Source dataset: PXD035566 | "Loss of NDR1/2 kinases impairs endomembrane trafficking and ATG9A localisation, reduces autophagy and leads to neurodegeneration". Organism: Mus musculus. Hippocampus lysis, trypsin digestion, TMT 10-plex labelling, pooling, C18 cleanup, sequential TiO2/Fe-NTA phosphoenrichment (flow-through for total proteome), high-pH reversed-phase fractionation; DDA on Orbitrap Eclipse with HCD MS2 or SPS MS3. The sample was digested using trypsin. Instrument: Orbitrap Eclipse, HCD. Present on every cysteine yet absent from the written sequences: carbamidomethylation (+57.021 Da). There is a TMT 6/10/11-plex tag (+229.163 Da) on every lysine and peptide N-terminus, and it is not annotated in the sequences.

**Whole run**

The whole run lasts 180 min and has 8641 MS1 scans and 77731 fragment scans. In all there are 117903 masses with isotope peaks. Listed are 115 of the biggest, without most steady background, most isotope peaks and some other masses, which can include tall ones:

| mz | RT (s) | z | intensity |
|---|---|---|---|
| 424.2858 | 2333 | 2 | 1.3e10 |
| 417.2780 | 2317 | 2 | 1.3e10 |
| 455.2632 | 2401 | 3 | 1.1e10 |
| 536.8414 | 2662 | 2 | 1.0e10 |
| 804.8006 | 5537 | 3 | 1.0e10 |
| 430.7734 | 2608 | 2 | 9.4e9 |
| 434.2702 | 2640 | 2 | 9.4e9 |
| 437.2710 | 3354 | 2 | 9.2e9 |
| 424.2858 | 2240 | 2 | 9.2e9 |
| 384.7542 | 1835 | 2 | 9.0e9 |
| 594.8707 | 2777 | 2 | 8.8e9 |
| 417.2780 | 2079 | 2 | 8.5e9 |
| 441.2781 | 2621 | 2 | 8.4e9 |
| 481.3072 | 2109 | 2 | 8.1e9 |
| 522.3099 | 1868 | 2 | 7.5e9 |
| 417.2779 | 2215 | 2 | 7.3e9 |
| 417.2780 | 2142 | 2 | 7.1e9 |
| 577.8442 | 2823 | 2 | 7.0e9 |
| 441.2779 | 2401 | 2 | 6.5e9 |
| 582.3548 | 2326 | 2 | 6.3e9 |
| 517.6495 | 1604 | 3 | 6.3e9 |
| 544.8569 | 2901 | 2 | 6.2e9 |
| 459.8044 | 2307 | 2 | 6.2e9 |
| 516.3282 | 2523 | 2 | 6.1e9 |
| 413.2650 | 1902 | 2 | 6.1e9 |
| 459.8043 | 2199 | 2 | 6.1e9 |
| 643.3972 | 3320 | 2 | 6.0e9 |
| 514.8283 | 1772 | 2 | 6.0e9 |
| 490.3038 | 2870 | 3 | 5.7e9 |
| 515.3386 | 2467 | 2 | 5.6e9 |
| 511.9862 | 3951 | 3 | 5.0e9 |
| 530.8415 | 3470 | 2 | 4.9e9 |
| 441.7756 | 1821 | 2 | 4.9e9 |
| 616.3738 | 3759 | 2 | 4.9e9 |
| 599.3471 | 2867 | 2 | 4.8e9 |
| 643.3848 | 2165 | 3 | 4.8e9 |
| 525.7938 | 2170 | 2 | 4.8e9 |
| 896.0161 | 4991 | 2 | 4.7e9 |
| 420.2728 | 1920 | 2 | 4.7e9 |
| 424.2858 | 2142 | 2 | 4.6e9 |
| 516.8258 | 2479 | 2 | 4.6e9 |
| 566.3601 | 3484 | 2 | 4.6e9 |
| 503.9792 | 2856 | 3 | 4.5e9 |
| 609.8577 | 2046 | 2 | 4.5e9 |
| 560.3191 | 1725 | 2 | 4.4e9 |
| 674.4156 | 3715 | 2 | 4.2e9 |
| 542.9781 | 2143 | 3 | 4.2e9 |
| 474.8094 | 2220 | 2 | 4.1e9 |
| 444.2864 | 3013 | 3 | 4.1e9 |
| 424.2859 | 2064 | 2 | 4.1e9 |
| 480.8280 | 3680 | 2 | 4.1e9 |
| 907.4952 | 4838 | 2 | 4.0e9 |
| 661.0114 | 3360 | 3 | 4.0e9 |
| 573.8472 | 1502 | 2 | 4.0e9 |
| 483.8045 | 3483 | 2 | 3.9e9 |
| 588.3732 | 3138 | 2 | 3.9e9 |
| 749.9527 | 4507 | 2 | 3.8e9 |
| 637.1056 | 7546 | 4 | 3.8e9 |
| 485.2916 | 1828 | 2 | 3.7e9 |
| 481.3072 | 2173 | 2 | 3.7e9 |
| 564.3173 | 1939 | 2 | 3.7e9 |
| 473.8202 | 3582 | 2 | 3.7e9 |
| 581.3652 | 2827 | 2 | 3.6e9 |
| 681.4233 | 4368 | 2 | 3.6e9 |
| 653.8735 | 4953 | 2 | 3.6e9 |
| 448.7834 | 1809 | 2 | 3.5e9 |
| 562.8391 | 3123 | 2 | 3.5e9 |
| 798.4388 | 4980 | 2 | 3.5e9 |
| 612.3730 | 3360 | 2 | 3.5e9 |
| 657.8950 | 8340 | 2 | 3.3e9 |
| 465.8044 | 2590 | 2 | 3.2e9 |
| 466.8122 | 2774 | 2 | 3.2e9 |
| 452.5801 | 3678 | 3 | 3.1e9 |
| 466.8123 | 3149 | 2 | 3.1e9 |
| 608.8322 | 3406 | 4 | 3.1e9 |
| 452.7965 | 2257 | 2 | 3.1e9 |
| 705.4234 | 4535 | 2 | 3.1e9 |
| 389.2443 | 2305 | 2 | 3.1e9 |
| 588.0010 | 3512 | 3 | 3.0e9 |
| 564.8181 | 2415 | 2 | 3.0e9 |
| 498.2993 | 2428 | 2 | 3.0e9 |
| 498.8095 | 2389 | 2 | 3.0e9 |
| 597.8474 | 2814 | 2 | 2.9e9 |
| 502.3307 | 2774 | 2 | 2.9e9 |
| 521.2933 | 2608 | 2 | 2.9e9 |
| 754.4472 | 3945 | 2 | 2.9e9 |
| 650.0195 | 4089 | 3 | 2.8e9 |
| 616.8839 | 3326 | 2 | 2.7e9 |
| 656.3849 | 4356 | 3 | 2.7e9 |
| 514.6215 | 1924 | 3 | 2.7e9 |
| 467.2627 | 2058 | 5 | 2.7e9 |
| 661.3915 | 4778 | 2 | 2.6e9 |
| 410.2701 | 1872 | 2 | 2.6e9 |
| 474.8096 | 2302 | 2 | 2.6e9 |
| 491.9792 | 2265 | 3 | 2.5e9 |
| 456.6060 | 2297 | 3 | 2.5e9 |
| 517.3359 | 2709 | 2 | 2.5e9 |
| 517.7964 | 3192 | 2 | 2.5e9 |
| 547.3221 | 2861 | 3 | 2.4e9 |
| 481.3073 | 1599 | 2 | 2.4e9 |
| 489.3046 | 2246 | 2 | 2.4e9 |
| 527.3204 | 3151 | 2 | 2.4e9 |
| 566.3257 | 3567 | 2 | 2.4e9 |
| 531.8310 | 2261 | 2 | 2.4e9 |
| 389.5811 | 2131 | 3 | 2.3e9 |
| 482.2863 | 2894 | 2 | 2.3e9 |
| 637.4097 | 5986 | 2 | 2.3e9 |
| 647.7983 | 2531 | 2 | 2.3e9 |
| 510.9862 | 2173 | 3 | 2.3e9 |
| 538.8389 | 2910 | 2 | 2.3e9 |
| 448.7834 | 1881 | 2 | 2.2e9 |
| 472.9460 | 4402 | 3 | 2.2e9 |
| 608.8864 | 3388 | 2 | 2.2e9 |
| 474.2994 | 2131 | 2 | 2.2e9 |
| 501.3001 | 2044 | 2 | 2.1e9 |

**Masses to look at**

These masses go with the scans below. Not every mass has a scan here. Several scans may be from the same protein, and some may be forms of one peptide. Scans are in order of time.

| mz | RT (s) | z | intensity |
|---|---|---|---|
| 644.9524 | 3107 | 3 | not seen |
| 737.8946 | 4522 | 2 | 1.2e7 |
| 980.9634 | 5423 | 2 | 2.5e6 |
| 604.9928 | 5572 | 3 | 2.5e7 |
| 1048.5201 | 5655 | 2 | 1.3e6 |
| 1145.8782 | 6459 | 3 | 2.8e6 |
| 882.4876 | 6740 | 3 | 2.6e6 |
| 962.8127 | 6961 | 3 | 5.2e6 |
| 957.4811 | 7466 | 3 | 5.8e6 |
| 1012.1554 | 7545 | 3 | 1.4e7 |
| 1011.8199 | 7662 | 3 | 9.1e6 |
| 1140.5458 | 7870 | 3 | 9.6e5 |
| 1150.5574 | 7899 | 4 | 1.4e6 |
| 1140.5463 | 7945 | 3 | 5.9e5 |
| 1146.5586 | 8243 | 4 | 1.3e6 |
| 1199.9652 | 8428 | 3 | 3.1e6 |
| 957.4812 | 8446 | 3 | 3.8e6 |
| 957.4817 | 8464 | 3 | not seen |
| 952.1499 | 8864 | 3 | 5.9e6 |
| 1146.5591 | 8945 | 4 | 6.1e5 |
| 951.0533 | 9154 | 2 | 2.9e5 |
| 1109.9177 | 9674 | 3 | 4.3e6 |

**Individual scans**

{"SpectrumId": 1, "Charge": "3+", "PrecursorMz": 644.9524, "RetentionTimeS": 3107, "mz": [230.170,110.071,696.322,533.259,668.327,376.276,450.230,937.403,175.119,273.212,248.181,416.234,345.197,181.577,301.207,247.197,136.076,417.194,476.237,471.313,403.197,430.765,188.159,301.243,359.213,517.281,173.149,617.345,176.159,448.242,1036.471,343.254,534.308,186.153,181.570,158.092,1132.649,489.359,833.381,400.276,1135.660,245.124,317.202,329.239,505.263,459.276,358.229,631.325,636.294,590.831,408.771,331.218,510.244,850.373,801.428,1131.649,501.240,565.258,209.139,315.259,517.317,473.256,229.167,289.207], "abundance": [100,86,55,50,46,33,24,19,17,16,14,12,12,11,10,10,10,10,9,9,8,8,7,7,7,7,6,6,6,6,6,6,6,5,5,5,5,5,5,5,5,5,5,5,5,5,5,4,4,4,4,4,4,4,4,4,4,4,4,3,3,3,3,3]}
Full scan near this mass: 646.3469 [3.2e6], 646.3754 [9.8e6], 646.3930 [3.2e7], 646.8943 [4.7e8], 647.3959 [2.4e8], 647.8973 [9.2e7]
Peptide: DMGYHVSM[+15.9949]MADSTSR
Conf.: possible, 60%
Runners-up: DMGYHVSMM[+15.9949]ADSTSR (possible, 40%)
The doubt is over which residue is modified.
Source protein: V-type proton ATPase catalytic subunit A (Atp6v1a, P50516)
Peak assignments, assuming the first: {"H immonium": 110.071, "Y immonium": 136.076, "y1-NH3": 158.092, "y1": 175.119, "intact tag": 230.170, "y2-NH3": 245.124, "a1": 317.202, "b1": 345.197, "b5++": 417.194, "a2": 448.242, "y4": 450.230, "b2": 476.237, "b7-H2O++": 501.240, "a3": 505.263, "b7++": 510.244, "b3": 533.259, "y5": 565.258, "y6": 636.294, "a4": 668.327, "b4": 696.322, "b5": 833.381, "y8-CH4SO": 850.373, "y9-CH4SO": 937.403, "y10-CH4SO": 1036.471}

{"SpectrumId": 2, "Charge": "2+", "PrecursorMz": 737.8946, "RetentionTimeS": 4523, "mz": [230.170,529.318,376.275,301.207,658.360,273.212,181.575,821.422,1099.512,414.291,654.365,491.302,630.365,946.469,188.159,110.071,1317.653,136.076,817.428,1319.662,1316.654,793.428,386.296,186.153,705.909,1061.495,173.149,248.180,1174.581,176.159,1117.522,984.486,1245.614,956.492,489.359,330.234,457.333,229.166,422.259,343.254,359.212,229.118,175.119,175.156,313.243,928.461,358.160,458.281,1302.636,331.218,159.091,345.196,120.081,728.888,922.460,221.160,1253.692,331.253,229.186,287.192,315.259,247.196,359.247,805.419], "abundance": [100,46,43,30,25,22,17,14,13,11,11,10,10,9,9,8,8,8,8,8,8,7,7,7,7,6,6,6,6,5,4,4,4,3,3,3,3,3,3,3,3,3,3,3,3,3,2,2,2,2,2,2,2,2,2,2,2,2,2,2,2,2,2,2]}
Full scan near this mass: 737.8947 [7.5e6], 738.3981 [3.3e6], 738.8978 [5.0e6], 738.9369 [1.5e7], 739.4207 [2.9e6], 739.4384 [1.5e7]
Peptide: ALDEYYDK
Conf.: confident, 99%
Source protein: V-type proton ATPase catalytic subunit A (Atp6v1a, P50516)
Peak assignments: {"Y immonium": 136.076, "internal LD": 229.118, "intact tag": 230.170, "a1": 273.212, "b1": 301.207, "internal LDE": 358.160, "y1-NH3": 359.247, "y1": 376.275, "a2": 386.296, "b2": 414.291, "y2": 491.302, "b3": 529.318, "a4": 630.365, "y3": 654.365, "b4": 658.360, "prec-H2O++": 728.888, "a5": 793.428, "y4": 817.428, "b5": 821.422, "y5-H2O": 928.461, "y5": 946.469, "a6": 956.492, "b6": 984.486, "y6": 1061.495, "b7": 1099.512, "y7": 1174.581}

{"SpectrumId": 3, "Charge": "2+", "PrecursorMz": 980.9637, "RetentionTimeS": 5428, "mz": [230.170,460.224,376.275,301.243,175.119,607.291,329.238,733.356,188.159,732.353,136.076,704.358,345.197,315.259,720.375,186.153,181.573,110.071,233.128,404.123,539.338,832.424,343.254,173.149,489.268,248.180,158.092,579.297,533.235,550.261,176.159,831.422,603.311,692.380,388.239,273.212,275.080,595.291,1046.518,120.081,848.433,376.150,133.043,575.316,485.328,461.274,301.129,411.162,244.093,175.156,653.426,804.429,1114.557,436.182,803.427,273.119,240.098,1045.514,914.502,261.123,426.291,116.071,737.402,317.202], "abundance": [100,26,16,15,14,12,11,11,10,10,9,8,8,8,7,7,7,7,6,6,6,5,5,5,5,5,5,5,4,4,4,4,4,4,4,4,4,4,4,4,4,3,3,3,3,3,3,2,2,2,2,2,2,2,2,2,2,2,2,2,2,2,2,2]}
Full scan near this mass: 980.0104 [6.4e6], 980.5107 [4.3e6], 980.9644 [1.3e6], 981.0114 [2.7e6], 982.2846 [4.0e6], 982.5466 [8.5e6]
Peptide: DDFLQQNGYTPYDR
Conf.: confident, 99%
Source protein: V-type proton ATPase catalytic subunit A (Atp6v1a, P50516)
Peak assignments: {"F immonium": 120.081, "Y immonium": 136.076, "y1-NH3": 158.092, "y1": 175.119, "intact tag": 230.170, "y2-NH3": 273.119, "a1": 317.202, "b1": 345.197, "internal PYD": 376.150, "y3-NH3": 436.182, "b2": 460.224, "y4-NH3": 533.235, "y4": 550.261, "a3": 579.297, "b3": 607.291, "a4": 692.380, "b4": 720.375, "b5": 848.433}
Further peaks fit a co-eluting peptide: VCNEVVDTCLYK, charge 2, m/z 979.51; its peaks: y1 376.275, b2 489.268, y2 539.338, b3 603.311, b4 732.353, b5 831.422, b7 1045.514

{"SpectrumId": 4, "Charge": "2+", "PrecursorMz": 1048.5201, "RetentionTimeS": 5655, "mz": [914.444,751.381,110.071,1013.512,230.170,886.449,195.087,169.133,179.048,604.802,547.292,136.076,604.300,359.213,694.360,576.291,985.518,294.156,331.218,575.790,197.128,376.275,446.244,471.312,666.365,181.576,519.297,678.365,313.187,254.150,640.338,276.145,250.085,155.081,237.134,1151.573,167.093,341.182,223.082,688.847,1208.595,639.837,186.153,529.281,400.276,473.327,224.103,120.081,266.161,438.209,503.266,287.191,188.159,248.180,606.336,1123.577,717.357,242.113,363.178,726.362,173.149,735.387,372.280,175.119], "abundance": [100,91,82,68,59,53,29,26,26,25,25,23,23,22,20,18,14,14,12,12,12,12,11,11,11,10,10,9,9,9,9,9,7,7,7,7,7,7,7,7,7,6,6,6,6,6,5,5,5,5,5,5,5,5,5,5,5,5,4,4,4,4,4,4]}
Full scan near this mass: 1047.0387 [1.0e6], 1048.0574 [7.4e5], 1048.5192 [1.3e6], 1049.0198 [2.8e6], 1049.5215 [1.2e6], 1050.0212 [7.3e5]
Peptide: ESTFGYVHGVSGPVVTAC
Conf.: confident, 99%
Source protein: V-type proton ATPase catalytic subunit A (Atp6v1a, P50516)
Peak assignments: {"H immonium": 110.071, "F immonium": 120.081, "Y immonium": 136.076, "internal GP": 155.081, "internal HG-CO": 167.093, "internal PV-CO": 169.133, "y1": 179.048, "internal HG": 195.087, "internal PV": 197.128, "internal SGP-H2O": 224.103, "intact tag": 230.170, "internal VH": 237.134, "internal SGP": 242.113, "y2": 250.085, "internal GPV": 254.150, "internal VHG": 294.156, "a1": 331.218, "internal VSGP": 341.182, "b1": 359.213, "b2": 446.244, "a3": 519.297, "b3-H2O": 529.281, "b3": 547.292, "b9++": 604.300, "b9++ M+1": 604.802, "a4": 666.365, "b4": 694.360, "b5": 751.381, "a6": 886.449, "b6": 914.444, "a7": 985.518, "b7": 1013.512}

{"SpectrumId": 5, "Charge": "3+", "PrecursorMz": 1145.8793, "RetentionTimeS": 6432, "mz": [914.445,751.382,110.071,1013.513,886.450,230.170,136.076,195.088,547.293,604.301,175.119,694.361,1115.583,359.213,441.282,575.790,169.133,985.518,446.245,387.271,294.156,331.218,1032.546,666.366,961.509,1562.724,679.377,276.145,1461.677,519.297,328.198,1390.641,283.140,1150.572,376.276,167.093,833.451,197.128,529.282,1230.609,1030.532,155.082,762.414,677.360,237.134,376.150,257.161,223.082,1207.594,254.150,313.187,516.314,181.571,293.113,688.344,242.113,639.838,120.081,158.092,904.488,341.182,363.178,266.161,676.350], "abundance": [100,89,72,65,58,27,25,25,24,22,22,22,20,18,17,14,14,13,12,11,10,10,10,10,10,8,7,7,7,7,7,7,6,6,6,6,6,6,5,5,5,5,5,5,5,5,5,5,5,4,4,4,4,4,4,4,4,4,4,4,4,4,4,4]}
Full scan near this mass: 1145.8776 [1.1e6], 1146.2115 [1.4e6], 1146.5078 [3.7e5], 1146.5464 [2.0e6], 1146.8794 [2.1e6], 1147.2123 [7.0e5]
Against scan 4, this peptide measures about 1339.59 Da heavier. The peaks in common include that scan's b1, b2, b3, b4, b5, b6, b7 and b9++.
Peptide: ESTFGYVHGVSGPVVTACDM[+15.9949]AGAAM[+15.9949]YELVR
Conf.: probable, 90%
Source protein: V-type proton ATPase catalytic subunit A (Atp6v1a, P50516)
Peak assignments: {"H immonium": 110.071, "F immonium": 120.081, "Y immonium": 136.076, "internal GP": 155.082, "y1-NH3": 158.092, "internal HG-CO": 167.093, "internal PV-CO": 169.133, "y1": 175.119, "internal HG": 195.088, "internal PV": 197.128, "intact tag": 230.170, "internal VH": 237.134, "internal SGP": 242.113, "internal GPV": 254.150, "y2-NH3": 257.161, "internal YE": 293.113, "internal VHG": 294.156, "a1": 331.218, "internal VSGP": 341.182, "b1": 359.213, "y3": 387.271, "b2": 446.245, "y4": 516.314, "a3": 519.297, "b3-H2O": 529.282, "b3": 547.293, "b8++": 575.790, "b9++": 604.301, "a4": 666.366, "b4-H2O": 676.350, "y5": 679.377, "b11-H2O++": 688.344, "b4": 694.361, "b5": 751.382, "y6-CH4SO": 762.414, "y7-CH4SO": 833.451, "a6": 886.450, "y8-CH4SO": 904.488, "b6": 914.445, "y9-CH4SO": 961.509, "a7": 985.518, "b7": 1013.513, "y10-CH4SO": 1032.546, "b8": 1150.572, "b9": 1207.594}

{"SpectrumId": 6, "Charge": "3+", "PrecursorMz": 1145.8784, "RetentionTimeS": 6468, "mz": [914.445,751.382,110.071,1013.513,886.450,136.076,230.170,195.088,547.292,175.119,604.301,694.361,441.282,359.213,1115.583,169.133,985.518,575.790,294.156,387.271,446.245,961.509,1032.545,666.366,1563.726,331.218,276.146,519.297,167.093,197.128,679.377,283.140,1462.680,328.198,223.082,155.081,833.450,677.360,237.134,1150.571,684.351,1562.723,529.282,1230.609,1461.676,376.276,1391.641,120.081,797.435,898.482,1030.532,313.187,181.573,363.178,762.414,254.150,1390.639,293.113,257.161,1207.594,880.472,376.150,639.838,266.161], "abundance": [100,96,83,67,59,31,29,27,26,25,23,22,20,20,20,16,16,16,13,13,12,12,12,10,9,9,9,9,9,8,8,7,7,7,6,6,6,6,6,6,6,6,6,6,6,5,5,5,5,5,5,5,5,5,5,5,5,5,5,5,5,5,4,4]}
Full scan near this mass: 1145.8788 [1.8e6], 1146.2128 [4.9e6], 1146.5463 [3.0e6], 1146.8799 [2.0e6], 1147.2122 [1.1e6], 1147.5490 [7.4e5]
The same precursor as scan 5. The peaks in common include that scan's b7, b8, b8++, b9, b9++, y1, y3 and y5.
Peptide: ESTFGYVHGVSGPVVTACDM[+15.9949]AGAAM[+15.9949]YELVR
Conf.: probable, 90%
Source protein: V-type proton ATPase catalytic subunit A (Atp6v1a, P50516)
Peak assignments: {"H immonium": 110.071, "F immonium": 120.081, "Y immonium": 136.076, "internal GP": 155.081, "internal HG-CO": 167.093, "internal PV-CO": 169.133, "y1": 175.119, "internal HG": 195.088, "internal PV": 197.128, "intact tag": 230.170, "internal VH": 237.134, "internal GPV": 254.150, "y2-NH3": 257.161, "internal YE": 293.113, "internal VHG": 294.156, "a1": 331.218, "b1": 359.213, "y3": 387.271, "b2": 446.245, "a3": 519.297, "b3-H2O": 529.282, "b3": 547.292, "b8++": 575.790, "b9++": 604.301, "a4": 666.366, "y5": 679.377, "b4": 694.361, "b5": 751.382, "y6-CH4SO": 762.414, "y7-CH4SO": 833.450, "a6": 886.450, "b6": 914.445, "y9-CH4SO": 961.509, "a7": 985.518, "b7": 1013.513, "y10-CH4SO": 1032.545, "b8": 1150.571, "b9": 1207.594}

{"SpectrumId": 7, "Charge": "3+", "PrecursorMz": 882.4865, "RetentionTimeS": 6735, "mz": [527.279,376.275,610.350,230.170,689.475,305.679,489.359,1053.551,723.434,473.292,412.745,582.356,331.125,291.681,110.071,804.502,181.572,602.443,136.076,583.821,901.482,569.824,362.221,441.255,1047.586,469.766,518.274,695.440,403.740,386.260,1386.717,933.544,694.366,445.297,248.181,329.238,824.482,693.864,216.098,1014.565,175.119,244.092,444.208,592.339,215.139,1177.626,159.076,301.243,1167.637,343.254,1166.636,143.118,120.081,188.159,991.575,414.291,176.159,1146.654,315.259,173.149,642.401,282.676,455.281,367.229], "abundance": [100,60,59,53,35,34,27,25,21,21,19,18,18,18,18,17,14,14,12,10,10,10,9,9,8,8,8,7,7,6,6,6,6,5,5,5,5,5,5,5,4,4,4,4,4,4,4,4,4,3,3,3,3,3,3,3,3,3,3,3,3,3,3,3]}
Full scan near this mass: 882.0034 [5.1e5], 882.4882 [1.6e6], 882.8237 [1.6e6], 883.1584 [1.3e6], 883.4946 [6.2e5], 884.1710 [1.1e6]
Peptide: VGSHITGGDIYGIVNEN[+0.9840]SLIK
Conf.: confident, 99%
Source protein: V-type proton ATPase catalytic subunit A (Atp6v1a, P50516)
Peak assignments: {"H immonium": 110.071, "Y immonium": 136.076, "internal TG": 159.076, "internal IT": 215.139, "internal TGG": 216.098, "intact tag": 230.170, "internal NE": 244.092, "a1": 301.243, "b4++": 305.679, "b1": 329.238, "internal TGGD": 331.125, "b5++": 362.221, "y1": 376.275, "b2": 386.260, "b6-H2O++": 403.740, "b6++": 412.745, "b7++": 441.255, "a3": 445.297, "b3-H2O": 455.281, "b8++": 469.766, "b3": 473.292, "y2": 489.359, "b9-H2O++": 518.274, "b9++": 527.279, "a4": 582.356, "b10++": 583.821, "b4-H2O": 592.339, "y3": 602.443, "b4": 610.350, "y4": 689.475, "b12++": 693.864, "b12++ M+1": 694.366, "a5": 695.440, "b5": 723.434, "y5": 804.502, "b6": 824.482, "y6": 933.544, "y7": 1047.586, "b9": 1053.551, "y8": 1146.654, "b10": 1166.636, "b10 M+1": 1167.637, "b12": 1386.717}

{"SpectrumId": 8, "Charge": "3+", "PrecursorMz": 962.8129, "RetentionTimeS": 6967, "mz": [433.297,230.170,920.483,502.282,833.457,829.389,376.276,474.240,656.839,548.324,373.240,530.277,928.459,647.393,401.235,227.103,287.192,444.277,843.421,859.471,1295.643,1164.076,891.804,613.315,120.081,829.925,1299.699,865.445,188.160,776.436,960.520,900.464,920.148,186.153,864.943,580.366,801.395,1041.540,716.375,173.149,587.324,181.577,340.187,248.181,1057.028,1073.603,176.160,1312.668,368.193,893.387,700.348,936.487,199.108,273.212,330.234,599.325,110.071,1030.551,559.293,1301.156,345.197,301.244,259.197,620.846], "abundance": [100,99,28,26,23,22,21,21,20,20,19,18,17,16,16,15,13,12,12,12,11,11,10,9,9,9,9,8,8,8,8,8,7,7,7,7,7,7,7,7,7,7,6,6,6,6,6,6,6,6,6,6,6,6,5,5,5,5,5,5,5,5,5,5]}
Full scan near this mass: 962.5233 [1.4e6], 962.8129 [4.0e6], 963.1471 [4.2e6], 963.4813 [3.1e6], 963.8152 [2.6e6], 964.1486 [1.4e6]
Peptide: GNEM[+15.9949]SEVLRDFPELTM[+15.9949]EVDGK
Conf.: probable, 90%
Source protein: V-type proton ATPase catalytic subunit A (Atp6v1a, P50516)
Peak assignments: {"F immonium": 120.081, "intact tag": 230.170, "a1": 259.197, "b1": 287.192, "internal PEL": 340.187, "a2": 373.240, "y1": 376.276, "b2": 401.235, "y2": 433.297, "a3": 502.282, "b3": 530.277, "y3": 548.324, "b4-CH4SO": 613.315, "y4": 647.393, "b5-CH4SO": 700.348, "y5": 776.436, "b6-CH4SO": 829.389, "y6-CH4SO": 859.471, "b6": 893.387, "b7-CH4SO": 928.459, "y7-CH4SO": 960.520, "b8-CH4SO": 1041.540, "y8-CH4SO": 1073.603, "y10-CH4SO": 1299.699, "b10-CH4SO": 1312.668}

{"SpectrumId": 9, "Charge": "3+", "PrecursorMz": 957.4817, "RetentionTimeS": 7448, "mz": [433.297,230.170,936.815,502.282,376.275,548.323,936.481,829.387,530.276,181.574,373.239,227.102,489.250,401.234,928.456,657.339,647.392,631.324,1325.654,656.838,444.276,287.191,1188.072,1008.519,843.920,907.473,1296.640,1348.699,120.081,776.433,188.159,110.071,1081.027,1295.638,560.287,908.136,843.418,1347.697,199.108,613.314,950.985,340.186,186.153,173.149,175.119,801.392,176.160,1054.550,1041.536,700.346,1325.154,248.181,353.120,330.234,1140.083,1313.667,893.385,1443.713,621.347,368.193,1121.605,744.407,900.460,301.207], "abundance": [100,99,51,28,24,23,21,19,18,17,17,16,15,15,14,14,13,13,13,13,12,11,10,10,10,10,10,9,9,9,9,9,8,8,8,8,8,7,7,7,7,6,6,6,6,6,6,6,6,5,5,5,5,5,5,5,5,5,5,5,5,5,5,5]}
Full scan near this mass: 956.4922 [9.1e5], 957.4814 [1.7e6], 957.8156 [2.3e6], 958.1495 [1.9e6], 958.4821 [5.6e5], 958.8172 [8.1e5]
Against scan 8, this peptide measures about 15.99 Da lighter. Shared peaks include that scan's b2, b3, b6, y1, y2, y3, y4 and y5.
Peptide: GNEM[+15.9949]SEVLRDFPELTMEVDGK
Conf.: confident, 99%
Source protein: V-type proton ATPase catalytic subunit A (Atp6v1a, P50516)
Peak assignments: {"F immonium": 120.081, "intact tag": 230.170, "b1": 287.191, "internal PEL": 340.186, "a2": 373.239, "y1": 376.275, "b2": 401.234, "y2": 433.297, "a3": 502.282, "b3": 530.276, "y3": 548.323, "b4-CH4SO": 613.314, "b9++": 631.324, "y4": 647.392, "b5-CH4SO": 700.346, "y5": 776.433, "b6-CH4SO": 829.387, "b6": 893.385, "y6": 907.473, "b7-CH4SO": 928.456, "y7": 1008.519, "b8-CH4SO": 1041.536, "y8": 1121.605, "y10": 1347.697, "y10 M+1": 1348.699}

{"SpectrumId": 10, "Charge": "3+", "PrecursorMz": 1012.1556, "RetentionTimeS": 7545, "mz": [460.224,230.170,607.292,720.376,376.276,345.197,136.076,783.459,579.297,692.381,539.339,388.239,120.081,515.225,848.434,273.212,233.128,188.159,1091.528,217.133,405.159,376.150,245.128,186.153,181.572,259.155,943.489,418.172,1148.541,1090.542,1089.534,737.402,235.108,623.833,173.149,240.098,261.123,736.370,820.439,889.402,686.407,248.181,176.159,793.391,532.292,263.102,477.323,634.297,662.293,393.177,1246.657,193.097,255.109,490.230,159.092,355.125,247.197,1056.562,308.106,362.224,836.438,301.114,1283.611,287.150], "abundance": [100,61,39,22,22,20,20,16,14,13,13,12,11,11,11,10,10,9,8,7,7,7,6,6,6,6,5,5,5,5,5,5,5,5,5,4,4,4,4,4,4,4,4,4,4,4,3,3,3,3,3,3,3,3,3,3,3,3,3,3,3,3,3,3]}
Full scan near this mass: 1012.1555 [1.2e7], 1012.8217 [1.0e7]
Peptide: DDFLQQN[+0.9840]GYTPYDRFCPFYK picked at isotope +1
Conf.: probable, 85%
Runners-up: something else (unlikely, 15%)
Source protein: V-type proton ATPase catalytic subunit A (Atp6v1a, P50516)
Peak assignments: {"F immonium": 120.081, "Y immonium": 136.076, "internal PF-CO": 217.133, "intact tag": 230.170, "internal PY-CO": 233.128, "internal DF-CO": 235.108, "internal PF": 245.128, "internal PY": 261.123, "internal DF": 263.102, "internal QN[+0.9840]G": 301.114, "internal FC": 308.106, "b1": 345.197, "internal PYD": 376.150, "y1": 376.276, "internal FCP": 405.159, "b2": 460.224, "y2": 539.339, "a3": 579.297, "b3": 607.292, "y7++": 623.833, "y3": 686.407, "a4": 692.381, "b4": 720.376, "y4": 783.459, "a5": 820.439, "b5": 848.434, "y5": 943.489, "b7": 1091.528, "b8": 1148.541, "y7": 1246.657}

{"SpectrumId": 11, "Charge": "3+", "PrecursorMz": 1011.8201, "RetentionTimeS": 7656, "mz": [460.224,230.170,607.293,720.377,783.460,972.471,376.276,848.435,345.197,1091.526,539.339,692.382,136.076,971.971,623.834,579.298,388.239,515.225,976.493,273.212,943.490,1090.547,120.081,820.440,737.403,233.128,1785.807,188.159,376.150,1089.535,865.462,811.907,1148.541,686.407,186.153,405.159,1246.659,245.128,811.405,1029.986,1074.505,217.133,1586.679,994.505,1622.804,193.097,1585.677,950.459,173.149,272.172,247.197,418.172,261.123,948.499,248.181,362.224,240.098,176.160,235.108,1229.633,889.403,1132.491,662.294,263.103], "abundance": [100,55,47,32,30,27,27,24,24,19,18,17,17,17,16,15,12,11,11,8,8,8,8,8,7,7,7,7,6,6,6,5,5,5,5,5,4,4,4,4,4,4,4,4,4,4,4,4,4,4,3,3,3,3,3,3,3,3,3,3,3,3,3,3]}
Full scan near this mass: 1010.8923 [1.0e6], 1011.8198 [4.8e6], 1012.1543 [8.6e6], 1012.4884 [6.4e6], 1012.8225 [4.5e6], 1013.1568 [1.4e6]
Against scan 3, the neutral mass is about 1072.53 Da heavier. Shared peaks include that scan's b1, b2, b3, b4 and b5.
Peptide: DDFLQQN[+0.9840]GYTPYDRFCPFYK
Conf.: confident, 99%
Source protein: V-type proton ATPase catalytic subunit A (Atp6v1a, P50516)
Peak assignments: {"F immonium": 120.081, "Y immonium": 136.076, "internal PF-CO": 217.133, "intact tag": 230.170, "internal PY-CO": 233.128, "internal DF-CO": 235.108, "internal PF": 245.128, "internal PY": 261.123, "internal DF": 263.103, "b1": 345.197, "internal PYD": 376.150, "y1": 376.276, "internal FCP": 405.159, "b2": 460.224, "y2": 539.339, "a3": 579.298, "b3": 607.293, "y7++": 623.834, "y3": 686.407, "a4": 692.382, "b4": 720.377, "y4": 783.460, "y10++": 811.405, "y10++ M+1": 811.907, "a5": 820.440, "b5": 848.435, "y5": 943.490, "a6": 948.499, "y13++": 971.971, "y13++ M+1": 972.471, "b6": 976.493, "b7": 1091.526, "b8": 1148.541, "y7-NH3": 1229.633, "y7": 1246.659}

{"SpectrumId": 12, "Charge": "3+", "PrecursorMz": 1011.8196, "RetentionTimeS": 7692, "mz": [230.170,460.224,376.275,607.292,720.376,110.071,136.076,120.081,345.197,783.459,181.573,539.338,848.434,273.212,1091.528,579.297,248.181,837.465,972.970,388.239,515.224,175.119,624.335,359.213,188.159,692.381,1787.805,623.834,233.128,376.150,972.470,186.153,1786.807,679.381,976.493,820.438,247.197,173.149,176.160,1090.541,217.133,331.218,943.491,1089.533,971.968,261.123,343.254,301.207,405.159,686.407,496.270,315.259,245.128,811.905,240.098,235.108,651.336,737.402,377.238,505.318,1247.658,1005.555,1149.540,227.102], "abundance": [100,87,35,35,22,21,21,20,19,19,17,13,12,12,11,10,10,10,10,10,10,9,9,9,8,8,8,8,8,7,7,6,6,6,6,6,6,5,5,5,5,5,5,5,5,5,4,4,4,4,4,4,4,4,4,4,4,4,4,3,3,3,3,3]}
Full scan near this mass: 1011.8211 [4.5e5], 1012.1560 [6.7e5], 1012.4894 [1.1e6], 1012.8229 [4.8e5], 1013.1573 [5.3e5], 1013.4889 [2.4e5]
Same precursor as scan 11. Shared peaks include scan 11's b7, y1, y2, y3, y4, y5, y7++ and y13++.
Peptide: DDFLQQN[+0.9840]GYTPYDRFCPFYK
Conf.: probable, 90%
Source protein: V-type proton ATPase catalytic subunit A (Atp6v1a, P50516)
Peak assignments: {"F immonium": 120.081, "Y immonium": 136.076, "internal PF-CO": 217.133, "intact tag": 230.170, "internal PY-CO": 233.128, "internal PF": 245.128, "internal PY": 261.123, "b1": 345.197, "internal PYD": 376.150, "y1": 376.275, "internal FCP": 405.159, "b2": 460.224, "y2": 539.338, "a3": 579.297, "b3": 607.292, "y7++": 623.834, "y7++ M+1": 624.335, "y3": 686.407, "a4": 692.381, "b4": 720.376, "y4": 783.459, "a5": 820.438, "b5": 848.434, "y5": 943.491, "y13++": 971.968, "y13++ M+1": 972.470, "y13++ M+2": 972.970, "b6": 976.493, "b7": 1091.528, "b13": 1787.805}

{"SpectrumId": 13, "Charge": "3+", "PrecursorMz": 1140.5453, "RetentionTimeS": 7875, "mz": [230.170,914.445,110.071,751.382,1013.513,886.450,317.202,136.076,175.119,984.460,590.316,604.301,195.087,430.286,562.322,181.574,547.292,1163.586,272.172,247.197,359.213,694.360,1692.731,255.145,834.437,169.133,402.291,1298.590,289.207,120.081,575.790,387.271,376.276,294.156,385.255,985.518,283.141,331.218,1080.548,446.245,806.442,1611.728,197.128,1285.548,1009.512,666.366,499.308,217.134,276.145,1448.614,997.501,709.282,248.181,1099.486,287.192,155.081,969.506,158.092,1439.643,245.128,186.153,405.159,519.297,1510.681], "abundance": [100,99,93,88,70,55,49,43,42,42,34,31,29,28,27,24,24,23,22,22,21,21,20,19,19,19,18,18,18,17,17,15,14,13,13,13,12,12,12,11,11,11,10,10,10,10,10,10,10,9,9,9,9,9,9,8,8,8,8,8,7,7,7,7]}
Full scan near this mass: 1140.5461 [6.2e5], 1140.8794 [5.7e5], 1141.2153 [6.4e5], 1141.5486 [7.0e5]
Compared with scan 6, the neutral mass is about 16.00 Da lighter. Shared peaks include that scan's b4, b5, b6, b7, b8++, b9++, y1 and y3.
Peptide: ESTFGYVHGVSGPVVTACDM[+15.9949]AGAAMYELVR
Conf.: probable, 90%
Source protein: V-type proton ATPase catalytic subunit A (Atp6v1a, P50516)
Peak assignments: {"H immonium": 110.071, "F immonium": 120.081, "Y immonium": 136.076, "internal GP": 155.081, "y1-NH3": 158.092, "internal PV-CO": 169.133, "y1": 175.119, "internal HG": 195.087, "internal PV": 197.128, "intact tag": 230.170, "internal VHG": 294.156, "a1": 331.218, "b1": 359.213, "y3": 387.271, "b2": 446.245, "a3": 519.297, "b3": 547.292, "b8++": 575.790, "b9++": 604.301, "a4": 666.366, "b4": 694.360, "b5": 751.382, "a6": 886.450, "b6": 914.445, "a7": 985.518, "y9": 1009.512, "b7": 1013.513, "y10": 1080.548, "y11-CH4SO": 1163.586}
Further peaks fit a co-eluting peptide: SLCPFYGEDFYCEIPR, charge 2, m/z 1141.52; its peaks: y2 272.172, y3 385.255, b2 430.286, b3 590.316, b5 834.437, y7 984.460, b6 997.501, y8 1099.486, y10 1285.548, b9 1298.590, y11 1448.614, y13 1692.731

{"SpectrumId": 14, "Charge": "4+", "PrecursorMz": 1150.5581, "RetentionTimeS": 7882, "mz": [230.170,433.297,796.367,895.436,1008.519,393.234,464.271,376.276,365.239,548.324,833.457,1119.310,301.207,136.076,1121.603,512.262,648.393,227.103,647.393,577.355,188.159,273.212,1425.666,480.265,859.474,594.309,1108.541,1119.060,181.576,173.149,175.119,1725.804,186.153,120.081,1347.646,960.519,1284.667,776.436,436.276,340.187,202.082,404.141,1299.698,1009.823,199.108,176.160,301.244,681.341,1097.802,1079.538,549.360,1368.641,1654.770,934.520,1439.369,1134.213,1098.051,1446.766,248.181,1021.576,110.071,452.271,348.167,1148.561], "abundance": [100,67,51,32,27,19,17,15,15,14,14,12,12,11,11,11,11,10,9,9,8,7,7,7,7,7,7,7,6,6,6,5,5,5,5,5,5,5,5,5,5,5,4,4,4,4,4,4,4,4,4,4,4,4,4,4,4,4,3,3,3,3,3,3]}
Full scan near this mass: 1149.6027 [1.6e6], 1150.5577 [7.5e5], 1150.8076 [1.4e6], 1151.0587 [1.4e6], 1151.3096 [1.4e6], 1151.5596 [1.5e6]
Compared with scan 8, this peptide measures about 1712.79 Da heavier. Recurring here: that scan's y1, y2, y3, y4 and y5.
Peptide: YSNSDVIIYVGCGERGNEM[+15.9949]SEVLRDFPELTM[+15.9949]EVDGK
Conf.: probable, 90%
Source protein: V-type proton ATPase catalytic subunit A (Atp6v1a, P50516)
Peak assignments: {"F immonium": 120.081, "Y immonium": 136.076, "internal PE-CO": 199.108, "internal SN": 202.082, "internal PE": 227.103, "intact tag": 230.170, "internal PEL": 340.187, "a1": 365.239, "y1": 376.276, "b1": 393.234, "internal SNSD": 404.141, "y2": 433.297, "a2": 452.271, "b2": 480.265, "y3": 548.324, "b3": 594.309, "y4": 647.393, "b4": 681.341, "y5": 776.436, "b5": 796.367, "y6-CH4SO": 859.474, "b6": 895.436, "y7-CH4SO": 960.519, "b7": 1008.519, "b8": 1121.603, "b9": 1284.667, "y10-CH4SO": 1299.698, "y11-CH4SO": 1446.766}

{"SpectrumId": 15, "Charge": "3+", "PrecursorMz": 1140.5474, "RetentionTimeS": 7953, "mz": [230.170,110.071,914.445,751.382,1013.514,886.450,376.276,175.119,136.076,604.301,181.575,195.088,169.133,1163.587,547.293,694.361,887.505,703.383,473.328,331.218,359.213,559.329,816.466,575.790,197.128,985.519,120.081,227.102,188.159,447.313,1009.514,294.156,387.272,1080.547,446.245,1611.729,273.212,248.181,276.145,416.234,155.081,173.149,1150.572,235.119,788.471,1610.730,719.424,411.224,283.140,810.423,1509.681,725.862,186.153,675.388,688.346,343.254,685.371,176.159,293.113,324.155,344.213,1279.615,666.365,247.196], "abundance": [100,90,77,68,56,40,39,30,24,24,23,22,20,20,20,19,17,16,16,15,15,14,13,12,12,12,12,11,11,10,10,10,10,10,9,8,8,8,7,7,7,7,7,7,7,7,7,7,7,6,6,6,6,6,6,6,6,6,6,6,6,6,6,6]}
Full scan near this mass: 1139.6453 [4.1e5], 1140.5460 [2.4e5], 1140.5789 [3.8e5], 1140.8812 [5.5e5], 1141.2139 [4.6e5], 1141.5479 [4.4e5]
The same precursor as scan 13. The peaks in common include scan 13's b6, b7, b8++, b9++, y1, y3, y9 and y10.
Peptide: ESTFGYVHGVSGPVVTACDM[+15.9949]AGAAMYELVR
Conf.: confident, 99%
Source protein: V-type proton ATPase catalytic subunit A (Atp6v1a, P50516)
Peak assignments: {"H immonium": 110.071, "F immonium": 120.081, "Y immonium": 136.076, "internal GP": 155.081, "internal PV-CO": 169.133, "y1": 175.119, "internal HG": 195.088, "internal PV": 197.128, "intact tag": 230.170, "internal YE": 293.113, "internal VHG": 294.156, "a1": 331.218, "b1": 359.213, "y3": 387.272, "b2": 446.245, "b3": 547.293, "b8++": 575.790, "b9++": 604.301, "a4": 666.365, "b11-H2O++": 688.346, "b4": 694.361, "b12++": 725.862, "b5": 751.382, "y6": 810.423, "a6": 886.450, "b6": 914.445, "a7": 985.519, "y9": 1009.514, "b7": 1013.514, "y10": 1080.547, "b8": 1150.572, "y11-CH4SO": 1163.587, "y14-CH4SO": 1509.681, "y15-CH4SO": 1610.730, "y15-CH4SO M+1": 1611.729}
Further peaks fit a co-eluting peptide: TLDGSLAPVVDFSHPPEFSSCLDNSAAK, charge 3, m/z 1140.58; its peaks: y1 376.276, y2 447.313, b3 559.329, b5 703.383, y5 719.424, b6 816.466, b7 887.505

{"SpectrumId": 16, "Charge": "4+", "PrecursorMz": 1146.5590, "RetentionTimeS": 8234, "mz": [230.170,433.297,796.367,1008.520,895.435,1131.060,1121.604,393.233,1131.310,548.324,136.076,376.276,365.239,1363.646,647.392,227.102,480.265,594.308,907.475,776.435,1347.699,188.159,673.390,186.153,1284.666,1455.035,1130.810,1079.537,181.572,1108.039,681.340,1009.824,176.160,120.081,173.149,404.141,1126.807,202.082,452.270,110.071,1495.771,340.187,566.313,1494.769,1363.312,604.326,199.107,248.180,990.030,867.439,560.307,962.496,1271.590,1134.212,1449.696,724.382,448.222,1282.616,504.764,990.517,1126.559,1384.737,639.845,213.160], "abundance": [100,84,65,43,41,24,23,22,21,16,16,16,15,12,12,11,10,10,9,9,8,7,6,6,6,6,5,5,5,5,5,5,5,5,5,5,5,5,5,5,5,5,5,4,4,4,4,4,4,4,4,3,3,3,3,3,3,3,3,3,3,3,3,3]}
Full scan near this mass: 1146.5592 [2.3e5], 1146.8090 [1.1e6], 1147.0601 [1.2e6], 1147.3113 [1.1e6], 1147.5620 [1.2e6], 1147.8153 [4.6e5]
Peptide: YSNSDVIIYVGCGERGNEMSEVLRDFPELTM[+15.9949]EVDGK
Conf.: possible, 45%
Runners-up: YSNSDVIIYVGCGERGNEM[+15.9949]SEVLRDFPELTMEVDGK (possible, 45%)
The doubt is over which residue is modified.
Source protein: V-type proton ATPase catalytic subunit A (Atp6v1a, P50516)
Peak assignments, assuming the first: {"F immonium": 120.081, "Y immonium": 136.076, "internal PE-CO": 199.107, "internal SN": 202.082, "internal VI": 213.160, "internal PE": 227.102, "intact tag": 230.170, "internal PEL": 340.187, "a1": 365.239, "y1": 376.276, "b1": 393.233, "internal SNSD": 404.141, "y2": 433.297, "a2": 452.270, "b2": 480.265, "y3": 548.324, "a3": 566.313, "b3": 594.308, "y4": 647.392, "b4": 681.340, "y5": 776.435, "b5": 796.367, "a6": 867.439, "b6": 895.435, "b7-H2O": 990.517, "b7": 1008.520, "b8": 1121.604, "b9": 1284.666}

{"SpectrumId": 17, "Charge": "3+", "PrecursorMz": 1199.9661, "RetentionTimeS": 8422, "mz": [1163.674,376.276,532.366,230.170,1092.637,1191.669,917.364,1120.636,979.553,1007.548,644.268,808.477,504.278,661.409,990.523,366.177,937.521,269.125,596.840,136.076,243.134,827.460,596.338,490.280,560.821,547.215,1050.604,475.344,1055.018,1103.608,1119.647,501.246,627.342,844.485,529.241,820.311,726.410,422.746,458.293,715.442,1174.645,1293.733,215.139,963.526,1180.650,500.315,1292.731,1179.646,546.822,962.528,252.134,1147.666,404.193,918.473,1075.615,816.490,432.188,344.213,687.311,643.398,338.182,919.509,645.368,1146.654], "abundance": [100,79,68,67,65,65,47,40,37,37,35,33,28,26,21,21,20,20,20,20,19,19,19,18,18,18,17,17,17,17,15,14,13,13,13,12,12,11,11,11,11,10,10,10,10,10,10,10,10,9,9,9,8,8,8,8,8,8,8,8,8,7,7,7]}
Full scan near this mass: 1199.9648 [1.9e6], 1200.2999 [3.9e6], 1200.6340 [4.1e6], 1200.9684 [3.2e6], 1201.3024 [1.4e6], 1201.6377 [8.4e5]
Peptide: NRGSVTYIAPPGNYDASDVVLELEFEGVK
Conf.: confident, 99%
Source protein: V-type proton ATPase catalytic subunit A (Atp6v1a, P50516)
Peak assignments: {"Y immonium": 136.076, "internal LE-CO": 215.139, "intact tag": 230.170, "internal LE": 243.134, "internal PPG": 252.134, "internal PGN": 269.125, "b1": 344.213, "internal PPGN": 366.177, "y1": 376.276, "b6++": 422.746, "internal PGNY": 432.188, "y2": 475.344, "b2": 500.315, "b7++": 504.278, "internal PPGNY": 529.241, "y3": 532.366, "internal PGNYD": 547.215, "b8++": 560.821, "b9++": 596.338, "b9++ M+1": 596.840, "b4-NH3": 627.342, "y4-H2O": 643.398, "internal PPGNYD": 644.268, "y4": 661.409, "b5-NH3": 726.410, "y5": 808.477, "a6": 816.490, "b6-NH3": 827.460, "b6": 844.485, "y6-H2O": 919.509, "y6": 937.521, "a7": 979.553, "b7-NH3": 990.523, "b7": 1007.548, "y7": 1050.604, "a8": 1092.637, "b8-NH3": 1103.608, "b8": 1120.636, "a9": 1163.674, "b9-NH3": 1174.645, "y8": 1179.646, "y8 M+1": 1180.650, "b9": 1191.669, "y9": 1292.731, "y9 M+1": 1293.733}

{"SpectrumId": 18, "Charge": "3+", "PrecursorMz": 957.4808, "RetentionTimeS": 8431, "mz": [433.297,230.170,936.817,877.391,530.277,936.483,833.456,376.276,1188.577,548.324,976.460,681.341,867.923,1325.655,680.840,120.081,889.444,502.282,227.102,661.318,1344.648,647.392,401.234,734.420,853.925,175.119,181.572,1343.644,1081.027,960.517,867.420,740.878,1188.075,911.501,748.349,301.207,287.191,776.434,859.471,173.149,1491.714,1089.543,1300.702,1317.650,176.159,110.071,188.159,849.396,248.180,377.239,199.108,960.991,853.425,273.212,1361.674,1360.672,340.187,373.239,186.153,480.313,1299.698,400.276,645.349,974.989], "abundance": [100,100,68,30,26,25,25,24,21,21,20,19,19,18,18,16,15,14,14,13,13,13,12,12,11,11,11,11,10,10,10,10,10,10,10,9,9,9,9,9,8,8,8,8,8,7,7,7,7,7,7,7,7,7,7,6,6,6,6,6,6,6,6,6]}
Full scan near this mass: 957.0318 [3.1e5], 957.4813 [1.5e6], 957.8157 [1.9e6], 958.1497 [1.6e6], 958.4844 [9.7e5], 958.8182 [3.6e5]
Same precursor as scan 9, but 16 min later. A modification may sit on another residue here, which would move the fragments between the two sites. Recurring here: that scan's b1, b2, b3, y1, y2, y3, y4 and y5.
Peptide: GNEMSEVLRDFPELTM[+15.9949]EVDGK
Conf.: confident, 99%
Source protein: V-type proton ATPase catalytic subunit A (Atp6v1a, P50516)
Peak assignments: {"F immonium": 120.081, "intact tag": 230.170, "b1": 287.191, "internal PEL": 340.187, "a2": 373.239, "y1": 376.276, "b2": 401.234, "y2": 433.297, "a3": 502.282, "b3": 530.277, "y3": 548.324, "y4": 647.392, "b4": 661.318, "b10++": 680.840, "b10++ M+1": 681.341, "b5": 748.349, "y5": 776.434, "a6": 849.396, "y6-CH4SO": 859.471, "b13++": 867.420, "b13++ M+1": 867.923, "b6": 877.391, "y7-CH4SO": 960.517, "b7": 976.460, "b8": 1089.543, "y10-CH4SO": 1299.698, "y10-CH4SO M+1": 1300.702, "b10-NH3": 1343.644, "b10-NH3 M+1": 1344.648, "b10": 1360.672, "b10 M+1": 1361.674}

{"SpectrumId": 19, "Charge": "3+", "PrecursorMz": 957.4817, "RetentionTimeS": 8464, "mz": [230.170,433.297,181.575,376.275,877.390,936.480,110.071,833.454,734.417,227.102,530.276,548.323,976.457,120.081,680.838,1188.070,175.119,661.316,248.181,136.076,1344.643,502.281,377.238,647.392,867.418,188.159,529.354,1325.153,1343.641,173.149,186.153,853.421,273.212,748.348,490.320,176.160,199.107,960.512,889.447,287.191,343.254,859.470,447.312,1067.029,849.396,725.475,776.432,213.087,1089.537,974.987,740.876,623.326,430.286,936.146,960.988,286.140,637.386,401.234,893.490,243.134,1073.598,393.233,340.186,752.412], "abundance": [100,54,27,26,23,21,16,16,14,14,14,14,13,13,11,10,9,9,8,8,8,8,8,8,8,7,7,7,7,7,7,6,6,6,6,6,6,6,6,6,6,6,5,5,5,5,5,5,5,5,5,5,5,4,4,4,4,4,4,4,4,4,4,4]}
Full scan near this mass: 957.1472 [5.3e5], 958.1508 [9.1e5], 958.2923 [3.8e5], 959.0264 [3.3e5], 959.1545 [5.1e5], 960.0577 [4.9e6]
Same precursor as scan 9, but 17 min later. A modification may sit on another residue here, which would move the fragments between the two sites. The peaks in common include that scan's b1, b2, b3, y1, y2, y3, y4 and y5.
Peptide: GNEMSEVLRDFPELTM[+15.9949]EVDGK
Conf.: confident, 99%
Source protein: V-type proton ATPase catalytic subunit A (Atp6v1a, P50516)
Peak assignments: {"F immonium": 120.081, "intact tag": 230.170, "b1": 287.191, "internal PEL": 340.186, "y1": 376.275, "b2": 401.234, "y2": 433.297, "a3": 502.281, "b3": 530.276, "y3": 548.323, "b9++": 623.326, "y4": 647.392, "b4": 661.316, "b10++": 680.838, "b5": 748.348, "y5": 776.432, "a6": 849.396, "y6-CH4SO": 859.470, "b13++": 867.418, "b6": 877.390, "prec-CH4SO+++": 936.146, "y7-CH4SO": 960.512, "b7": 976.457, "y8-CH4SO": 1073.598, "b8": 1089.537, "b10-NH3": 1343.641, "b10-NH3 M+1": 1344.643}

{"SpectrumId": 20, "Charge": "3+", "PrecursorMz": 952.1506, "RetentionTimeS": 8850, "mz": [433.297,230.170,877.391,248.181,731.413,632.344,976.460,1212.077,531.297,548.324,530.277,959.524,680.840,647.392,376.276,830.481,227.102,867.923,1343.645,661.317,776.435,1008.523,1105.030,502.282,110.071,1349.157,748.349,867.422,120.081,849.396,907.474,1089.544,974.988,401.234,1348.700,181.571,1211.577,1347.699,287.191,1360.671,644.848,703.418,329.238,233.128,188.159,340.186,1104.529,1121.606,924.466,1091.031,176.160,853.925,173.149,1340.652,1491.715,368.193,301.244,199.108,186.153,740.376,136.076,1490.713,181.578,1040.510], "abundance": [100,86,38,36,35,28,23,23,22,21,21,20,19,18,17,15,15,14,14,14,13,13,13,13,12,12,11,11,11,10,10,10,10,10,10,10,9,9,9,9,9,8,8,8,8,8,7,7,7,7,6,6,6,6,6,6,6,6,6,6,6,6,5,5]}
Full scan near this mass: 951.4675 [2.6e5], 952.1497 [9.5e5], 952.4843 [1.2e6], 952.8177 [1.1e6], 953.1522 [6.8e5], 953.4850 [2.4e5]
Against scan 18, the neutral mass is about 15.99 Da lighter. Recurring here: that scan's b10, b10++, b13++, y1, y2, y3, y4 and y5.
Peptide: GNEMSEVLRDFPELTMEVDGK
Conf.: confident, 99%
Source protein: V-type proton ATPase catalytic subunit A (Atp6v1a, P50516)
Peak assignments: {"F immonium": 120.081, "internal PE-CO": 199.108, "internal PE": 227.102, "intact tag": 230.170, "b1": 287.191, "internal PEL": 340.186, "y1": 376.276, "b2": 401.234, "y2": 433.297, "a3": 502.282, "b3": 530.277, "y3-NH3": 531.297, "y3": 548.324, "y4": 647.392, "b4": 661.317, "b10++": 680.840, "b5": 748.349, "y5": 776.435, "a6": 849.396, "b13++": 867.422, "b13++ M+1": 867.923, "b6": 877.391, "y6": 907.474, "b7": 976.460, "y7": 1008.523, "b8": 1089.544, "b17++": 1104.529, "b17++ M+1": 1105.030, "y8": 1121.606, "b19++": 1211.577, "b19++ M+1": 1212.077, "b10-NH3": 1343.645, "y10": 1347.699, "y10 M+1": 1348.700, "b10": 1360.671, "b11-NH3": 1490.713, "b11-NH3 M+1": 1491.715}

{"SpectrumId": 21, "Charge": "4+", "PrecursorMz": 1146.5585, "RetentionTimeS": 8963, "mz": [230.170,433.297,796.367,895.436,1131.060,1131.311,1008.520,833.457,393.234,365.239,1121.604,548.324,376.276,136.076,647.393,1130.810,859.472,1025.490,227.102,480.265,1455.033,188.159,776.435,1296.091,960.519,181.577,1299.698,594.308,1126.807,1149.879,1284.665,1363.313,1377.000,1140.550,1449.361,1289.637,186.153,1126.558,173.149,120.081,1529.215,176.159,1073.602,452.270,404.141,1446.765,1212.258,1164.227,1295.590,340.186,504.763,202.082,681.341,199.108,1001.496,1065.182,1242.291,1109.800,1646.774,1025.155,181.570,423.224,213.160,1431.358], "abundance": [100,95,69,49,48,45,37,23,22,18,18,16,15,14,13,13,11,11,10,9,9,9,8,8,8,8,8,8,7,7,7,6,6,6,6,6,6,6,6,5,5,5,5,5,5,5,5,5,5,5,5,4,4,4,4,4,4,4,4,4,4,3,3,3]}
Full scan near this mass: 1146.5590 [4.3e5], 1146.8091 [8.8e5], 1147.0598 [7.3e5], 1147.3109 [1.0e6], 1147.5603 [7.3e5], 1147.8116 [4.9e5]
Compared with scan 14, the neutral mass is about 16.00 Da lighter. Recurring here: scan 14's b7, b8, b9, y1, y2, y3, y4 and y5.
Peptide: YSNSDVIIYVGCGERGNEMSEVLRDFPELTM[+15.9949]EVDGK
Conf.: probable, 90%
Source protein: V-type proton ATPase catalytic subunit A (Atp6v1a, P50516)
Peak assignments: {"F immonium": 120.081, "Y immonium": 136.076, "internal PE-CO": 199.108, "internal SN": 202.082, "internal VI": 213.160, "internal PE": 227.102, "intact tag": 230.170, "internal PEL": 340.186, "a1": 365.239, "y1": 376.276, "b1": 393.234, "internal SNSD": 404.141, "y2": 433.297, "a2": 452.270, "b2": 480.265, "y3": 548.324, "b3": 594.308, "y4": 647.393, "b4": 681.341, "y5": 776.435, "b5": 796.367, "y6-CH4SO": 859.472, "b6": 895.436, "y7-CH4SO": 960.519, "b7": 1008.520, "b25+++": 1025.155, "b25+++ M+1": 1025.490, "y8-CH4SO": 1073.602, "b8": 1121.604, "b9": 1284.665, "b21++": 1295.590, "b21++ M+1": 1296.091, "y10-CH4SO": 1299.698, "y11-CH4SO": 1446.765}

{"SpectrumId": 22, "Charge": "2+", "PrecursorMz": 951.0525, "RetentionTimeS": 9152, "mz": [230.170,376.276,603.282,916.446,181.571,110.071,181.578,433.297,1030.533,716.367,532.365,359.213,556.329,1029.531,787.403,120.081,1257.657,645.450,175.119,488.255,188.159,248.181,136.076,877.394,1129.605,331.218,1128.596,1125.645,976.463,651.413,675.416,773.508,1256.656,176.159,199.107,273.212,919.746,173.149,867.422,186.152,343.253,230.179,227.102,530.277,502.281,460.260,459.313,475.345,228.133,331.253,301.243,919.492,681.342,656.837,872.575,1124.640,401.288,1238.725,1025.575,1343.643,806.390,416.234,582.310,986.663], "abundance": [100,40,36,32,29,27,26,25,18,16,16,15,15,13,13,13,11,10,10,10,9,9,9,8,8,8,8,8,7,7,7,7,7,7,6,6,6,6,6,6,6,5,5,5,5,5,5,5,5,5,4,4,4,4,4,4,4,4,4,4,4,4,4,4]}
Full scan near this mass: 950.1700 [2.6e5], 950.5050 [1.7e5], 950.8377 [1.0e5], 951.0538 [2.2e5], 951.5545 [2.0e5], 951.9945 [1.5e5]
Peptide: EEDLAEIVQLVGK
Conf.: confident, 99%
Source protein: V-type proton ATPase catalytic subunit A (Atp6v1a, P50516)
Peak assignments: {"intact tag": 230.170, "a1": 331.218, "b1": 359.213, "y1": 376.276, "y2": 433.297, "a2": 460.260, "b2": 488.255, "y3": 532.365, "b3": 603.282, "y4": 645.450, "b4": 716.367, "y5": 773.508, "b5": 787.403, "y6": 872.575, "b6": 916.446, "b7": 1029.531, "b8": 1128.596, "b8 M+1": 1129.605, "b9": 1256.656}

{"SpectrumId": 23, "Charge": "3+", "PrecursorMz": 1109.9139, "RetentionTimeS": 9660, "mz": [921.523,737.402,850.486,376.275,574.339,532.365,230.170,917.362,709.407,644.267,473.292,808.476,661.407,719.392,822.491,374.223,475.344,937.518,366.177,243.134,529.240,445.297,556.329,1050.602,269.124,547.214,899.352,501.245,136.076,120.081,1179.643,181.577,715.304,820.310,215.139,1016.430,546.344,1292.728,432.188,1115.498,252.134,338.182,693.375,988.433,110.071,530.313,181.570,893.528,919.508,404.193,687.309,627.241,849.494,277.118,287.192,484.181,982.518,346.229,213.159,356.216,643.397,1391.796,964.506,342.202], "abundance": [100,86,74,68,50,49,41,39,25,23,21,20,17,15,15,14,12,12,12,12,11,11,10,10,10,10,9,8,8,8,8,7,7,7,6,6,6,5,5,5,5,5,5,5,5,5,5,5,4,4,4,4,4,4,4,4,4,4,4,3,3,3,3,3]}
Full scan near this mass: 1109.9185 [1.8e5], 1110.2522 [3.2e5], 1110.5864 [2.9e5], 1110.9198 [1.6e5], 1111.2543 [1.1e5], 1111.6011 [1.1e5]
Relative to scan 17, the neutral mass is about 270.16 Da lighter. The peaks in common include that scan's y2, y3, y4, y5, y6, y7, y8 and y9. Moved by the same mass: that scan's b6 to 574.339 (b4 here), b7 to 737.402 (b5 here), b8 to 850.486 (b6 here), b9 to 921.523 (b7 here).
Peptide: GSVTYIAPPGNYDASDVVLELEFEGVK
Conf.: confident, 99%
Source protein: V-type proton ATPase catalytic subunit A (Atp6v1a, P50516)
Peak assignments: {"F immonium": 120.081, "Y immonium": 136.076, "internal VL": 213.159, "internal LE-CO": 215.139, "intact tag": 230.170, "internal LE": 243.134, "internal PPG": 252.134, "internal PGN": 269.124, "internal EF": 277.118, "b1": 287.192, "internal VLE": 342.202, "a2": 346.229, "b2-H2O": 356.216, "internal PPGN": 366.177, "b2": 374.223, "y1": 376.275, "internal PGNY": 432.188, "a3": 445.297, "b3": 473.292, "y2": 475.344, "internal PPGNY": 529.240, "y3": 532.365, "a4": 546.344, "internal PGNYD": 547.214, "b4-H2O": 556.329, "b4": 574.339, "y4-H2O": 643.397, "internal PPGNYD": 644.267, "y4": 661.407, "a5": 709.407, "b5-H2O": 719.392, "b5": 737.402, "y5": 808.476, "a6": 822.491, "b6": 850.486, "a7": 893.528, "y6-H2O": 919.508, "b7": 921.523, "y6": 937.518, "y7": 1050.602, "y8": 1179.643, "y9": 1292.728, "y10": 1391.796}

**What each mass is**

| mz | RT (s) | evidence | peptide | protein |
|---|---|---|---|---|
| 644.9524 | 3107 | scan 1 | DMGYHVSM[+15.9949]MADSTSR (site uncertain) | Atp6v1a |
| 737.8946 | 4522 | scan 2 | ALDEYYDK | Atp6v1a |
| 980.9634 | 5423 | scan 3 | DDFLQQNGYTPYDR | Atp6v1a |
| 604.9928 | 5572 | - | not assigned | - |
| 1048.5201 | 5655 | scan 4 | ESTFGYVHGVSGPVVTAC | Atp6v1a |
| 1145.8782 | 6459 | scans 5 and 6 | ESTFGYVHGVSGPVVTACDM[+15.9949]AGAAM[+15.9949]YELVR | Atp6v1a |
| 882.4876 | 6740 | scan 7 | VGSHITGGDIYGIVNEN[+0.9840]SLIK | Atp6v1a |
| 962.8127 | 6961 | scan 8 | GNEM[+15.9949]SEVLRDFPELTM[+15.9949]EVDGK | Atp6v1a |
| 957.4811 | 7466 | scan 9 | GNEM[+15.9949]SEVLRDFPELTMEVDGK | Atp6v1a |
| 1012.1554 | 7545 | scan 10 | DDFLQQN[+0.9840]GYTPYDRFCPFYK picked at isotope +1 | Atp6v1a |
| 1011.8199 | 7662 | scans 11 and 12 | DDFLQQN[+0.9840]GYTPYDRFCPFYK | Atp6v1a |
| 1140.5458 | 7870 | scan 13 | ESTFGYVHGVSGPVVTACDM[+15.9949]AGAAMYELVR | Atp6v1a |
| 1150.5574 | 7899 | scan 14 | YSNSDVIIYVGCGERGNEM[+15.9949]SEVLRDFPELTM[+15.9949]EVDGK | Atp6v1a |
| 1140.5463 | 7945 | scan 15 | ESTFGYVHGVSGPVVTACDM[+15.9949]AGAAMYELVR | Atp6v1a |
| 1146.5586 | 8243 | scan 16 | YSNSDVIIYVGCGERGNEMSEVLRDFPELTM[+15.9949]EVDGK (site uncertain) | Atp6v1a |
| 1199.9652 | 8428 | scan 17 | NRGSVTYIAPPGNYDASDVVLELEFEGVK | Atp6v1a |
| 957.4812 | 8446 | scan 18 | GNEMSEVLRDFPELTM[+15.9949]EVDGK | Atp6v1a |
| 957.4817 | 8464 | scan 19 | GNEMSEVLRDFPELTM[+15.9949]EVDGK | Atp6v1a |
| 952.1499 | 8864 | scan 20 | GNEMSEVLRDFPELTMEVDGK | Atp6v1a |
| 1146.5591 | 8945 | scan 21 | YSNSDVIIYVGCGERGNEMSEVLRDFPELTM[+15.9949]EVDGK | Atp6v1a |
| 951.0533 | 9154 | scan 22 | EEDLAEIVQLVGK | Atp6v1a |
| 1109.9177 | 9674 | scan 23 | GSVTYIAPPGNYDASDVVLELEFEGVK | Atp6v1a |

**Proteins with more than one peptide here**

- Scans 1, 2, 3, 4, 5, 6, 7, 8, 9, 10, 11, 12, 13, 14, 15, 16, 17, 18, 19, 20, 21, 22 and 23: 12 peptides of V-type proton ATPase catalytic subunit A (Atp6v1a, P50516). These scans cover residues 15-44, 143-163, 172-200, 266-301, 339-353, 460-467, 486-498 and 517-536 of its 617 residues.